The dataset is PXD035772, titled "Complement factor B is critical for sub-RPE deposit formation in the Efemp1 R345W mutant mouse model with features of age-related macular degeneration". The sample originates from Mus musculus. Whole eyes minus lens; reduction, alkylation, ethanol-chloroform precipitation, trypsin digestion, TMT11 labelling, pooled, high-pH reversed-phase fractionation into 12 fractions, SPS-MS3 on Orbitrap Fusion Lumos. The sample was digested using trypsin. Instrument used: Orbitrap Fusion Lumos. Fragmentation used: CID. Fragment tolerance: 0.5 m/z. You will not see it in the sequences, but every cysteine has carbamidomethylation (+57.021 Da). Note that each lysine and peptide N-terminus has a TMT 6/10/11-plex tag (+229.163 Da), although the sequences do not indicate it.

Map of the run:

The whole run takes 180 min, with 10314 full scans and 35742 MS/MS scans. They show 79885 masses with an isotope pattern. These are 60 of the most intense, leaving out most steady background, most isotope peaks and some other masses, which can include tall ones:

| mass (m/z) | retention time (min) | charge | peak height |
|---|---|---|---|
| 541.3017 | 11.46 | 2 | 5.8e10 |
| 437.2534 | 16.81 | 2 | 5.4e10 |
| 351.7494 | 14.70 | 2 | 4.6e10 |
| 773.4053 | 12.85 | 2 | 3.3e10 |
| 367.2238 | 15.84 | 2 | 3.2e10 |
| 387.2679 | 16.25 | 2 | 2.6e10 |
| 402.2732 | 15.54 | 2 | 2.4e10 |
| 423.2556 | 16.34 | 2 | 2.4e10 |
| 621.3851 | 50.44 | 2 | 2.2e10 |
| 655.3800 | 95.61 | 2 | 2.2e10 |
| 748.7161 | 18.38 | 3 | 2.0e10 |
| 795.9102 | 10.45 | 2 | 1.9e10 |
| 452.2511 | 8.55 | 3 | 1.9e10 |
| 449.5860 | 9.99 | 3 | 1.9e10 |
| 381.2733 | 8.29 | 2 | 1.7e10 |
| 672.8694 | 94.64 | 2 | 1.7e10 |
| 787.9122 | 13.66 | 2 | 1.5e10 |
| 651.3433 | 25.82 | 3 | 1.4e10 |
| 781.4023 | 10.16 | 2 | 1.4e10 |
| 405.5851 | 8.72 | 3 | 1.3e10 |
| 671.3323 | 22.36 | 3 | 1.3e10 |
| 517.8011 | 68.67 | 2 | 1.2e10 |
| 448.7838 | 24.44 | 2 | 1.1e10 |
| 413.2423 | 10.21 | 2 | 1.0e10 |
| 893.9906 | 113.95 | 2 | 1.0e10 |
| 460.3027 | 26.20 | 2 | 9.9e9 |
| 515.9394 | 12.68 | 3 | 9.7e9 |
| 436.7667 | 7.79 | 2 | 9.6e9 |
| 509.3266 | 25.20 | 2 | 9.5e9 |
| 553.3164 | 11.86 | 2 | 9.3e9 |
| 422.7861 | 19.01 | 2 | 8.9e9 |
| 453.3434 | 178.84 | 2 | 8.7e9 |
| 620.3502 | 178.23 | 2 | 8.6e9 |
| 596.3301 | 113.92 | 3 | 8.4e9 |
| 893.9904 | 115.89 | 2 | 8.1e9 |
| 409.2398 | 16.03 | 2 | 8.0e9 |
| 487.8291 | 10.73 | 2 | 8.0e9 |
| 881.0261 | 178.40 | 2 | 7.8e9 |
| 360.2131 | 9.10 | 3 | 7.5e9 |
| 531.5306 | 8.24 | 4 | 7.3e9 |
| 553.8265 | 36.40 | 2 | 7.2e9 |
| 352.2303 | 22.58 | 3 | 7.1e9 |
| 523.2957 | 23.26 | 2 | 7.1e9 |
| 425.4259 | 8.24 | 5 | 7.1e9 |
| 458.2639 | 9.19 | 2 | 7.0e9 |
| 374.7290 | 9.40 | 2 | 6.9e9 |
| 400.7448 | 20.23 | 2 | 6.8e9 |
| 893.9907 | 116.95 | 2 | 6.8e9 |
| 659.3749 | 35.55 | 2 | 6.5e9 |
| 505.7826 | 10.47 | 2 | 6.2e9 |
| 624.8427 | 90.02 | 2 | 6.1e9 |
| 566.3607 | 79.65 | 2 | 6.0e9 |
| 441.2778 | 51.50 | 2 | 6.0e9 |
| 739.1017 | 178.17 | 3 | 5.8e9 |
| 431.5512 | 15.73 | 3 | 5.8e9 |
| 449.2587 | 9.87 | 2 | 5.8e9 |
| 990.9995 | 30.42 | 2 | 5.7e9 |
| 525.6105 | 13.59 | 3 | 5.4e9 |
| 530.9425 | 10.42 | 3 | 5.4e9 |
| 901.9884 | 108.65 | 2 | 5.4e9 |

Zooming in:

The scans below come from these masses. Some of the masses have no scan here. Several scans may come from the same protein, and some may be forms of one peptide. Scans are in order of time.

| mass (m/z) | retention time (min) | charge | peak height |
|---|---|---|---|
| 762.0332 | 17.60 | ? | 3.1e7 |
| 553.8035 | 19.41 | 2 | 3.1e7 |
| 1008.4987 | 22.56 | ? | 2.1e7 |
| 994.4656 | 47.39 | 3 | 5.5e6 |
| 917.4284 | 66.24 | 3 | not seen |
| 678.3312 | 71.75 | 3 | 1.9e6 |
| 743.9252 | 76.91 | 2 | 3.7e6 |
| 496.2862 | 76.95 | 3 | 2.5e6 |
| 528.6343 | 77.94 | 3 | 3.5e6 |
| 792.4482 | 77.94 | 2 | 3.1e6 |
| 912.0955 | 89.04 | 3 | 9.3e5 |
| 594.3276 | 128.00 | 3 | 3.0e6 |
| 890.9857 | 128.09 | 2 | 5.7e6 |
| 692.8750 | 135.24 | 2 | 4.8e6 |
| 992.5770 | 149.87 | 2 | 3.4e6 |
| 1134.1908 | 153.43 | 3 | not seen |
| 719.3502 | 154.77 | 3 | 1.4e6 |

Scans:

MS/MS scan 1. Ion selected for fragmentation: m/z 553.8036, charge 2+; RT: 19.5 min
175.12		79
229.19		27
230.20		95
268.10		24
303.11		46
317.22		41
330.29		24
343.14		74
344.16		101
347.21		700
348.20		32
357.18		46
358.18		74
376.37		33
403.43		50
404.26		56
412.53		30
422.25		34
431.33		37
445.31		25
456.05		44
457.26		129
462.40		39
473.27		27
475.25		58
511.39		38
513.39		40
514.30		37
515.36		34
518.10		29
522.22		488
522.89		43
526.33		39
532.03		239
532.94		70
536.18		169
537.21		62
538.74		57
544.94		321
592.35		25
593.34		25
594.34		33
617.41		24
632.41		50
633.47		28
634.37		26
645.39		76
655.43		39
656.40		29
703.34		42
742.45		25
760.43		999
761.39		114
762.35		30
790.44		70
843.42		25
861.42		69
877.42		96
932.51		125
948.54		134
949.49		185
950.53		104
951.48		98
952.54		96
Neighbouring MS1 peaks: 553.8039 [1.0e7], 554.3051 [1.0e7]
Assignments: 175.12 [y1 +R] | 347.21 [y3 +TA] | 632.41 [y6 +GLD] | 703.34 [y7 +A] | 790.44 [y8 +S] | 317.22 [b1 +S] | 404.26 [b2 +S] | 475.25 [b3 +A] | 645.39 [b5 +GL] | 760.43 [b6 +D] | 861.42 [b7 +T] | 932.51 [b8 +A] | 229.19 [y2-17] | 445.31 [y4-17] | 457.26 [b3-18] | 742.45 [b6-18] | 843.42 [b7-18] | 617.41 [a5] | 544.94 [parent-18^2] | 761.39 [b6+i]
Peptide: SSAGLDTAR - almost certain, 99%
Source protein: Tryptophan--tRNA ligase, mitochondrial (Wars2, Q9CYK1)

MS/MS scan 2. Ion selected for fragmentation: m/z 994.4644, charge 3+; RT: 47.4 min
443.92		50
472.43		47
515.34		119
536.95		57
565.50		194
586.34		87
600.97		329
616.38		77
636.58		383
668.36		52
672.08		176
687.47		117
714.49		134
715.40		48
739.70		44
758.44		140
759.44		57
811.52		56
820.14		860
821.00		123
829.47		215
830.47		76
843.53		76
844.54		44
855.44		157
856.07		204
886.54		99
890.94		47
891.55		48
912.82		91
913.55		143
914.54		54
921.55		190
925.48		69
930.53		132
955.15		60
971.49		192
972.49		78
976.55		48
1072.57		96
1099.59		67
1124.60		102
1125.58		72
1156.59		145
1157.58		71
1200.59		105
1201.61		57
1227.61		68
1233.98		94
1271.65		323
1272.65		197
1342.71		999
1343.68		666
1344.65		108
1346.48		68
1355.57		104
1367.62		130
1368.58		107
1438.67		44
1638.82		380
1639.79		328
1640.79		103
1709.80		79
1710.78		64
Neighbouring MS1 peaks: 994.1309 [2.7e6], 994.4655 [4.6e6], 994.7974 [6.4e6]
Assignments: 515.34 [y5] | 586.34 [y6 +A] | 714.49 [y8 +GA] | 843.53 [y9 +E] | 971.49 [y11 +GA] | 1099.59 [y13 +GA] | 1156.59 [y14 +G] | 1227.61 [y15 +A] | 1638.82 [y19] | 820.14 [y19^2] | 1709.80 [y20 +A] | 855.44 [y20^2] | 890.94 [y21^2 +A] | 955.15 [y23^2 +GA] | 616.38 [b4] | 687.47 [b5 +A] | 758.44 [b6 +A] | 829.47 [b7 +A] | 886.54 [b8 +G] | 1072.57 [b10 +GE] | 565.50 [b11^2 +G] | 1200.59 [b12 +A] | 600.97 [b12^2] | 1271.65 [b13 +A] | 636.58 [b13^2] | 1342.71 [b14 +A] | 672.08 [b14^2] | 912.82 [b19^2] | 1233.98 [b28^2] | 925.48 [b9-18] | 1355.57 [y16 or b31^2] | 715.40 [y8+i] | 759.44 [b6+i] | 830.47 [b7+i] | 844.54 [y9+i] | 972.49 [y11+i] | 1157.58 [y14+i] | 1201.61 [b12+i] | 1272.65 [b13+i] | 1343.68 [b14+i] | 1639.79 [y19+i] | 1710.78 [y20+i]
Peptide: DEAAAAAGGEGAAAPGEQAGGAGAEGAAGGEPR with an M+1 precursor - highly likely, 90%
Source protein: Myristoylated alanine-rich C-kinase substrate (Marcks, P26645)

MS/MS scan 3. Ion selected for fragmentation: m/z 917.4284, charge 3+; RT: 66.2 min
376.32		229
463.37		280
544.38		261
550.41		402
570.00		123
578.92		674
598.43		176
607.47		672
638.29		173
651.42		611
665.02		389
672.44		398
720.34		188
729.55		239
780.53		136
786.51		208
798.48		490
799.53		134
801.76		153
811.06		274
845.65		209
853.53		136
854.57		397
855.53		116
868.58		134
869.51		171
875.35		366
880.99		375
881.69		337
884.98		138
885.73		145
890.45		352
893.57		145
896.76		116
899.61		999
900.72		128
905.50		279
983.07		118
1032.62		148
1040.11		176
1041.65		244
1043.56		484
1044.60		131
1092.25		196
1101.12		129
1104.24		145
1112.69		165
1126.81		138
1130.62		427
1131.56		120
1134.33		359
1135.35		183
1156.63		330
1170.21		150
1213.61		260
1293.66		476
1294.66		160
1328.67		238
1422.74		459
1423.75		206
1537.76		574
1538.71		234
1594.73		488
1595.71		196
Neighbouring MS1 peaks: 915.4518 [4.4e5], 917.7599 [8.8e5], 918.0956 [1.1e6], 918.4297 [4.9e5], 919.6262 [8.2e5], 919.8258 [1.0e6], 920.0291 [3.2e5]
Assignments: 376.32 [y1 +K] | 463.37 [y2 +S] | 550.41 [y3 +S] | 651.42 [y4 +T] | 798.48 [y5 +M[Oxidation]] | 899.61 [y6 +T] | 1156.63 [y8 +PC] | 578.92 [y8^2] | 1213.61 [y9 +G] | 607.47 [y9^2] | 1328.67 [y10 +D] | 665.02 [y10^2] | 729.55 [y11^2 +E] | 811.06 [y12^2 +Y] | 854.57 [y13^2 +S] | 983.07 [y15^2 +QE] | 1040.11 [y16^2 +N] | 1104.24 [y17^2 +Q] | 544.38 [b3 +NSI] | 672.44 [b4 +Q] | 786.51 [b5 +N] | 1043.56 [b7 +QE] | 1130.62 [b8 +S] | 1293.66 [b9 +Y] | 1422.74 [b10 +E] | 1537.76 [b11 +D] | 1594.73 [b12 +G] | 1101.12 [b17^2] | 780.53 [y5-18] | 720.34 [y11-18^2] | 1112.69 [b8-18] | 1092.25 [b17-18^2] | 799.53 [y5+i] | 900.72 [y6+i] | 1044.60 [b7+i] | 1131.56 [b8+i] | 1294.66 [b9+i] | 1423.75 [b10+i] | 1538.71 [b11+i] | 1595.71 [b12+i]
Peptide: NSIQNQESYEDGPCTM[Oxidation]TSSK - almost certain, 99%
Source protein: Trafficking protein particle complex 8 (Trappc8, A0A286YCX6)

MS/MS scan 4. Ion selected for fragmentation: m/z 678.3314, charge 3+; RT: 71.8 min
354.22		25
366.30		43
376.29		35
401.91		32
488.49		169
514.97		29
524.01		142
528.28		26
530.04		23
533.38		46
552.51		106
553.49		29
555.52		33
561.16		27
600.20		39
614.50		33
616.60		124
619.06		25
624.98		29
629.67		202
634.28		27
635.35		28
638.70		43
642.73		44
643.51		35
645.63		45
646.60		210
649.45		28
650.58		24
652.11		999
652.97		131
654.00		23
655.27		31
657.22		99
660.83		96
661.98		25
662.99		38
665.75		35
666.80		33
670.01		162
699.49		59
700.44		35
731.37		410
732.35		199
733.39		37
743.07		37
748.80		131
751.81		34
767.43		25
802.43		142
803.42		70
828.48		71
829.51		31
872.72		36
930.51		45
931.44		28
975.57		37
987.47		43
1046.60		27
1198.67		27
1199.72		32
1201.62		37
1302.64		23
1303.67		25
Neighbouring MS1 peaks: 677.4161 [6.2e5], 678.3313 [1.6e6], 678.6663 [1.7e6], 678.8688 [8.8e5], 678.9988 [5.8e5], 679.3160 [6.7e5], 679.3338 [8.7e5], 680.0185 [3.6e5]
Assignments: 634.28 [y5] | 731.37 [y6 +P] | 802.43 [y7 +A] | 930.51 [y8 +Q] | 987.47 [y9 +G] | 699.49 [b5] | 828.48 [b6 +E] | 975.57 [b7 +M[Oxidation]] | 488.49 [b7^2] | 1046.60 [b8 +A] | 524.01 [b8^2] | 552.51 [b9^2 +G] | 616.60 [b10^2 +Q] | 1302.64 [b11 +A] | 652.11 [b11^2] | 732.35 [y6+i] | 803.42 [y7+i] | 829.51 [b6+i] | 931.44 [y8+i]
Peptide: LEAGVEM[Oxidation]AGQAPSQEDR - almost certain, 99%
Source protein: Talin-1 (Tln1, P26039)

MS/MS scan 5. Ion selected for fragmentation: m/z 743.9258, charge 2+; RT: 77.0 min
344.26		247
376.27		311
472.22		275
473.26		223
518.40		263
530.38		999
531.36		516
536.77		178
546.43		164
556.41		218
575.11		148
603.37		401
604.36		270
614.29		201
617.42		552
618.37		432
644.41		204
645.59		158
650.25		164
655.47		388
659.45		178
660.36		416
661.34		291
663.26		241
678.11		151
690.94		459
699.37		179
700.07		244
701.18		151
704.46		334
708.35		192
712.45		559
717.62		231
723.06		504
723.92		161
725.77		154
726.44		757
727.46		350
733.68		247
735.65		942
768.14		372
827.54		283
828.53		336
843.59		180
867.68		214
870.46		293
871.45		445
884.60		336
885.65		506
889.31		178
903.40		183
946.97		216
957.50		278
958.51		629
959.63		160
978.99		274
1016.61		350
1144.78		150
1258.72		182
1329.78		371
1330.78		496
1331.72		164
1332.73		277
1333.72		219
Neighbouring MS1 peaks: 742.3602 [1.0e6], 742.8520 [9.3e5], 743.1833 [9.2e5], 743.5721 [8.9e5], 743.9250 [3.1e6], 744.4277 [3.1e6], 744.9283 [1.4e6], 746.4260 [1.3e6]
Assignments: 376.27 [y1 +K] | 530.38 [y3 +PG] | 617.42 [y4 +S] | 827.54 [y6 +PI] | 884.60 [y7 +G] | 344.26 [b1 +N] | 472.22 [b2 +Q] | 603.37 [b3 +M] | 660.36 [b4 +G] | 870.46 [b6 +PI] | 957.50 [b7 +S]
Peptide: NQMGPISPGK - almost certain, 99%
Source protein: Constitutive coactivator of PPAR-gamma-like protein 2 (Fam120c, Q8C3F2)

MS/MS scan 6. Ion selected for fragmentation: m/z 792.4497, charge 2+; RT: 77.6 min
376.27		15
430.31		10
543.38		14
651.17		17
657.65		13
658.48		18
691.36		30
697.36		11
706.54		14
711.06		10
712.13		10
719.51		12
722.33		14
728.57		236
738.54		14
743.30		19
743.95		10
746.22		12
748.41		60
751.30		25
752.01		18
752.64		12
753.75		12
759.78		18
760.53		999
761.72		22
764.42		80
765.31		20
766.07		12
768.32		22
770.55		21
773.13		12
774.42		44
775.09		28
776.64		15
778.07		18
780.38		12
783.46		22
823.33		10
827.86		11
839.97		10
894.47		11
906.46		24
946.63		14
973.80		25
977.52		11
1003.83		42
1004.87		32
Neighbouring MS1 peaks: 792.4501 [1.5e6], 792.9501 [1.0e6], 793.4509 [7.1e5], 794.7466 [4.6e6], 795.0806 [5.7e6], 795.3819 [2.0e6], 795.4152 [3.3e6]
Assignments: 783.46 [parent-18^2]
Peptide: TVLM[Oxidation]ATAQM[Oxidation]K - highly likely, 90%
Source protein: Dedicator of cytokinesis protein 9 (Dock9, Q8BIK4) (or a close relative)

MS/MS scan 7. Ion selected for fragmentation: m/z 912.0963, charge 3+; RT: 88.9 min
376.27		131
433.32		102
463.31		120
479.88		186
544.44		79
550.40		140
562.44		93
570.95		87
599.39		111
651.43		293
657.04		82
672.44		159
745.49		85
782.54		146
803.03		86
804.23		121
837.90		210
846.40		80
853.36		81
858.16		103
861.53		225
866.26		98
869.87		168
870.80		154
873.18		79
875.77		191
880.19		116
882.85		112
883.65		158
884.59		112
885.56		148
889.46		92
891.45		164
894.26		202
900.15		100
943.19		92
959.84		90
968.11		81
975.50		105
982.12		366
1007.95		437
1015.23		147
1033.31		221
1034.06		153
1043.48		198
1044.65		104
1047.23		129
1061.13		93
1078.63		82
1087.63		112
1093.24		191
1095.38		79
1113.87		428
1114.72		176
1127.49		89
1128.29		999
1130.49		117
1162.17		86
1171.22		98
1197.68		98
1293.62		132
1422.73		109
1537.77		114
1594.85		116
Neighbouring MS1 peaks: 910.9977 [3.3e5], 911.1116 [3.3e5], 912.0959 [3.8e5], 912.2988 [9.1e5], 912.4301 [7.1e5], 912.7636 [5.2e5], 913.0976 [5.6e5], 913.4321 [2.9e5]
Compared with scan 3, the neutral mass is about 16.00 Da lighter. Shared peaks include that scan's b9, b10, b11, b12, y1, y2, y3 and y4. Shifted by that mass, divided by the ion's charge: scan 3's b17^2 to 1093.24, y5 to 782.54, y6 to 883.65, y8^2 to 570.95, y9 to 1197.68.
Assignments: 376.27 [y1 +K] | 463.31 [y2 +S] | 550.40 [y3 +S] | 651.43 [y4 +T] | 782.54 [y5 +M] | 883.65 [y6 +T] | 570.95 [y8^2 +PC] | 1197.68 [y9 +G] | 599.39 [y9^2] | 657.04 [y10^2 +D] | 803.03 [y12^2 +YE] | 544.44 [b3 +NSI] | 672.44 [b4 +Q] | 1130.49 [b8] | 1293.62 [b9 +Y] | 1422.73 [b10 +E] | 1537.77 [b11 +D] | 1594.85 [b12 +G] | 1093.24 [b17^2] | 968.11 [b15-18^2] | 1127.49 [b18-18^2] | 1171.22 [b19-18^2] | 846.40 [y13^2 or b13^2] | 1043.48 [y7 or b7] | 884.59 [y6+i]
Peptide: NSIQNQESYEDGPCTMTSSK - almost certain, 99%
Source protein: Trafficking protein particle complex 8 (Trappc8, A0A286YCX6)

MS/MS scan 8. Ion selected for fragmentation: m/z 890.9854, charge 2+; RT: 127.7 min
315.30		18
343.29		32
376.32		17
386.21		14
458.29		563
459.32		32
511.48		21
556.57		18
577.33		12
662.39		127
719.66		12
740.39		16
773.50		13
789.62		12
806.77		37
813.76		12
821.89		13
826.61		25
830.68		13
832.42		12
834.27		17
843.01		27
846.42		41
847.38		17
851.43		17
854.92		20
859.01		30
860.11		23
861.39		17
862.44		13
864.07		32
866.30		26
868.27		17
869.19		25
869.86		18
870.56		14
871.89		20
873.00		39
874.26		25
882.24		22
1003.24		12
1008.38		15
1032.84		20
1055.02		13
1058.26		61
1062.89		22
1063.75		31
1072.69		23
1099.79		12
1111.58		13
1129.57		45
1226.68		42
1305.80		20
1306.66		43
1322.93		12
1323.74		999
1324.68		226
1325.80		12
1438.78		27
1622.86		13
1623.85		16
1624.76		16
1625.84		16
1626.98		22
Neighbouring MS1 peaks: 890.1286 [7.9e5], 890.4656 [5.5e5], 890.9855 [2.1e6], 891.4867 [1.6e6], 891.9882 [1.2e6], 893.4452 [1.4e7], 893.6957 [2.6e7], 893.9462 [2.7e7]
Assignments: 376.32 [y1 +K] | 1072.69 [y7] | 1129.57 [y8 +G] | 1226.68 [y9 +P] | 1323.74 [y10 +P] | 662.39 [y10^2] | 1438.78 [y11 +D] | 343.29 [b1 +L] | 458.29 [b2 +D] | 1306.66 [y10-17] | 882.24 [parent-18^2] | 459.32 [b2+i] | 1324.68 [y10+i]
Peptide: LDPPGGQFYNSK - almost certain, 99%
Source protein: CD2 antigen cytoplasmic tail-binding protein 2 (Cd2bp2, Q9CWK3)

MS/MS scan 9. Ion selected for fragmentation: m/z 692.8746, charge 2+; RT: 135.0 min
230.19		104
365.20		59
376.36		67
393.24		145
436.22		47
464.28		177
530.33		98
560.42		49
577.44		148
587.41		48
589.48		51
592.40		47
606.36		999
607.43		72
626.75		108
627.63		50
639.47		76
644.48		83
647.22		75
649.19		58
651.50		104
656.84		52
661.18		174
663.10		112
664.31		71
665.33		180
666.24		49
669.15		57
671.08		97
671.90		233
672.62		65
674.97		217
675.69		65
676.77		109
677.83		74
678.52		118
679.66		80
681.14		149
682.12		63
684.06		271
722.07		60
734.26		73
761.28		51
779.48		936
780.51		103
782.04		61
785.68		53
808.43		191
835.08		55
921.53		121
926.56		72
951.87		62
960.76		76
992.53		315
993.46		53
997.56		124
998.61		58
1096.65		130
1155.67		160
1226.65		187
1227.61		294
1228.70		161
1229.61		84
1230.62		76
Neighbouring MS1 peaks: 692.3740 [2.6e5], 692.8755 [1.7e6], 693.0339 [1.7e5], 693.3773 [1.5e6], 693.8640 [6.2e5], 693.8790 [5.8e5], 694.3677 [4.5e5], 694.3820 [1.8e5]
Assignments: 230.19 [y5^2] | 606.36 [y6 +F] | 808.43 [y8 +SD] | 921.53 [y9 +I] | 992.53 [y10 +A] | 393.24 [b1 +Y] | 464.28 [b2 +A] | 577.44 [b3 +I] | 779.48 [b5 +SD] | 926.56 [b6 +F] | 997.56 [b7 +A] | 1096.65 [b8 +V] | 365.20 [a1] | 436.22 [a2] | 684.06 [parent-18^2] | 607.43 [y6+i] | 780.51 [b5+i] | 993.46 [y10+i] | 998.61 [b7+i]
Peptide: YAISDFAVGGR - almost certain, 99%
Source protein: Laminin subunit gamma-1 (Lamc1, P02468)

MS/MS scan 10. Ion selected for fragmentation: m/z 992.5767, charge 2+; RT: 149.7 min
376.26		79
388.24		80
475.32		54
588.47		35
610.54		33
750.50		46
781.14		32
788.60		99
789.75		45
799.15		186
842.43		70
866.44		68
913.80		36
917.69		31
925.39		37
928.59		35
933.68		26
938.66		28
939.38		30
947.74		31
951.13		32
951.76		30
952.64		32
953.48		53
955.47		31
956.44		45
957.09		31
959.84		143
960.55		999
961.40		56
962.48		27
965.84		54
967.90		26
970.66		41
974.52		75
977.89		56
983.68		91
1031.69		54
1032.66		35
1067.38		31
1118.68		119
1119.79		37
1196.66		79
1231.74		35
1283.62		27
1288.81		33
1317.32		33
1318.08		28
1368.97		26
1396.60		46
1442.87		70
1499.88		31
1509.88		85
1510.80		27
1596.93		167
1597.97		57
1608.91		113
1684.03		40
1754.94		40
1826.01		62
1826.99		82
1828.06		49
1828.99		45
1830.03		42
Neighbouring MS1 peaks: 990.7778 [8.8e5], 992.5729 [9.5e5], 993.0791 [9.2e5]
Assignments: 376.26 [y1 +K] | 475.32 [y2 +V] | 588.47 [y3 +L] | 788.60 [y5 +SL] | 917.69 [y6 +E] | 974.52 [y7 +G] | 1031.69 [y8 +G] | 1118.68 [y9 +S] | 1231.74 [y10 +L] | 1288.81 [y11 +G] | 1442.87 [y13 +PG] | 1499.88 [y14 +G] | 750.50 [y14^2] | 1596.93 [y15 +P] | 799.15 [y15^2] | 1684.03 [y16 +S] | 388.24 [b2 +AS] | 866.44 [b8] | 953.48 [b9 +S] | 1196.66 [b12 +GGE] | 1283.62 [b13 +S] | 1396.60 [b14 +L] | 1509.88 [b15 +L] | 1608.91 [b16 +V] | 983.68 [parent-18^2] | 789.75 [y5+i] | 1032.66 [y8+i] | 1119.79 [y9+i] | 1510.80 [b15+i] | 1597.97 [y15+i]
Peptide: ASPGPGGLSGGESLLVK - almost certain, 99%
Source protein: Striatin-4 (Strn4, P58404)

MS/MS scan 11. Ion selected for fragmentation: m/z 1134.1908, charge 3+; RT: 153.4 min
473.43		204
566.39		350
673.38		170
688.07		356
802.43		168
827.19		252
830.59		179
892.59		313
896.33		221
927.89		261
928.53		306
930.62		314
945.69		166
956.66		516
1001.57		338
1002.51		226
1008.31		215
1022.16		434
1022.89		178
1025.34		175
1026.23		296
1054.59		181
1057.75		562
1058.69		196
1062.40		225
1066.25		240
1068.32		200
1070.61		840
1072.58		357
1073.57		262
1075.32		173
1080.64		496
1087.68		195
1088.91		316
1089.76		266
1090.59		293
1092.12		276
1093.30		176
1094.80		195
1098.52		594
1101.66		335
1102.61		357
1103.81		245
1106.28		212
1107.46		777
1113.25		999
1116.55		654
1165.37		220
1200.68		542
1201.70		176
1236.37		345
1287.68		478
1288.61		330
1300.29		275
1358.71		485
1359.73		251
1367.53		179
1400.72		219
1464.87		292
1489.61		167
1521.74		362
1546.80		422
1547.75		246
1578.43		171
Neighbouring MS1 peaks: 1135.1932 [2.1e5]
Assignments: 673.38 [y6] | 802.43 [y7 +E] | 930.62 [y8 +Q] | 1001.57 [y9 +A] | 1072.58 [y10 +A] | 1200.68 [y11 +Q] | 1287.68 [y12 +S] | 1358.71 [y13 +A] | 1489.61 [y14 +M] | 1546.80 [y15 +G] | 830.59 [b3 +KQD] | 945.69 [b4 +D] | 566.39 [b6^2 +AD] | 688.07 [b8^2 +QD] | 1521.74 [b9 +M[Oxidation]] | 827.19 [b10^2 +M] | 892.59 [b11^2 +M] | 927.89 [b12^2 +A] | 956.66 [b13^2 +G] | 1022.16 [b14^2 +M] | 1057.75 [b15^2 +A] | 1165.37 [b17^2 +SQ] | 1236.37 [b19^2 +AA] | 1300.29 [b20^2 +Q] | 1464.87 [b23^2 +EAE] | 1578.43 [b25^2 +LN] | 1054.59 [y10-18] | 1092.12 [b16-18^2] | 473.43 [y4 or b4^2] | 1002.51 [y9+i] | 1073.57 [y10+i] | 1201.70 [y11+i] | 1288.61 [y12+i] | 1359.73 [y13+i] | 1547.75 [y15+i]
Peptide: KQDDADQDM[Oxidation]MMAGMASQAAQEAELNAR - about even, 45%; alternatively KQDDADQDMM[Oxidation]MAGMASQAAQEAELNAR - less likely, 35%; alternatively KQDDADQDMMM[Oxidation]AGMASQAAQEAELNAR - less likely, 15%
The peaks do not settle the modification site.
Source protein: Laminin subunit gamma-1 (Lamc1, P02468)

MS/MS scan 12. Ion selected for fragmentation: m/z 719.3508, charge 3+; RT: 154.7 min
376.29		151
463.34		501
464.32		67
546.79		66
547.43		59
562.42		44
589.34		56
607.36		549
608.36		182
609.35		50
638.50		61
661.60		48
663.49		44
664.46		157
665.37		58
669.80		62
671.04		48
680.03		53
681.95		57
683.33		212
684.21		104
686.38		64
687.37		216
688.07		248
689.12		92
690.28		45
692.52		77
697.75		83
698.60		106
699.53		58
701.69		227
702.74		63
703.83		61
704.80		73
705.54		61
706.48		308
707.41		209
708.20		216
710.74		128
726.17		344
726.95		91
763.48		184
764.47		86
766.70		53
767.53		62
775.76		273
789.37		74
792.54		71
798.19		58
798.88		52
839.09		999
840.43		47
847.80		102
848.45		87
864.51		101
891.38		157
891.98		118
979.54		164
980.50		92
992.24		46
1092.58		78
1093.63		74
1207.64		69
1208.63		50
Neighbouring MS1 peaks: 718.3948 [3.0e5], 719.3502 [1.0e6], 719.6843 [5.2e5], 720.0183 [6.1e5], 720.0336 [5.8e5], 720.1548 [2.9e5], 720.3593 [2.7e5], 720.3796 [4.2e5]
Assignments: 607.36 [y5] | 706.48 [y6 +V] | 697.75 [y12^2] | 664.46 [b4] | 763.48 [b5 +V] | 864.51 [b6 +T] | 979.54 [b7 +D] | 1092.58 [b8 +L] | 1207.64 [b9 +D] | 726.17 [b11^2 +NE] | 775.76 [b12^2 +V] | 608.36 [y5+i] | 665.37 [b4+i] | 764.47 [b5+i] | 980.50 [b7+i] | 1208.63 [b9+i]
Peptide: TFGEVTDLDNEVN[Deamidated]GM[Oxidation]LR - highly likely, 90%
Source protein: Laminin subunit gamma-1 (Lamc1, P02468)

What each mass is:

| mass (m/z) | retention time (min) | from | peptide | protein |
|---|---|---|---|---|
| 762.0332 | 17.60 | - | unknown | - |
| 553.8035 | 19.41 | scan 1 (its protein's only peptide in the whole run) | SSAGLDTAR | Wars2 (rests on one peptide) |
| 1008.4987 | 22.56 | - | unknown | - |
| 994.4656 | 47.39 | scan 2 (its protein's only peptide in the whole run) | DEAAAAAGGEGAAAPGEQAGGAGAEGAAGGEPR with an M+1 precursor | Marcks (rests on one peptide) |
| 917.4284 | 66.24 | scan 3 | NSIQNQESYEDGPCTM[Oxidation]TSSK | Trappc8 |
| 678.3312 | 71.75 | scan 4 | LEAGVEM[Oxidation]AGQAPSQEDR | Tln1 |
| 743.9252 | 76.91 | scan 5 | NQMGPISPGK | Fam120c |
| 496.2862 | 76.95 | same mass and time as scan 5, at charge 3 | NQMGPISPGK | Fam120c |
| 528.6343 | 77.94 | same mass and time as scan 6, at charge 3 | TVLM[Oxidation]ATAQM[Oxidation]K | Dock9 (or a close relative) |
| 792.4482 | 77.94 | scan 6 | TVLM[Oxidation]ATAQM[Oxidation]K | Dock9 (or a close relative) |
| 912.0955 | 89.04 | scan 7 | NSIQNQESYEDGPCTMTSSK | Trappc8 |
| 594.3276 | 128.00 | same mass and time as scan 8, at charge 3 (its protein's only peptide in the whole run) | LDPPGGQFYNSK | Cd2bp2 (rests on one peptide) |
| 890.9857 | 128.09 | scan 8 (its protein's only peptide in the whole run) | LDPPGGQFYNSK | Cd2bp2 (rests on one peptide) |
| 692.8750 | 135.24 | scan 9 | YAISDFAVGGR | Lamc1 |
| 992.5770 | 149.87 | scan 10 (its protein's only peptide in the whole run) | ASPGPGGLSGGESLLVK | Strn4 (rests on one peptide) |
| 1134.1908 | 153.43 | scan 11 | KQDDADQDM[Oxidation]MMAGMASQAAQEAELNAR (site uncertain) | Lamc1 |
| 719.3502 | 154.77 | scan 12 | TFGEVTDLDNEVN[Deamidated]GM[Oxidation]LR | Lamc1 |

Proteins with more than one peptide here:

- Scans 9, 11 and 12: 3 peptides of Laminin subunit gamma-1 (Lamc1, P02468). These scans cover residues 273-283, 1448-1464 and 1476-1502 of its 1607 residues.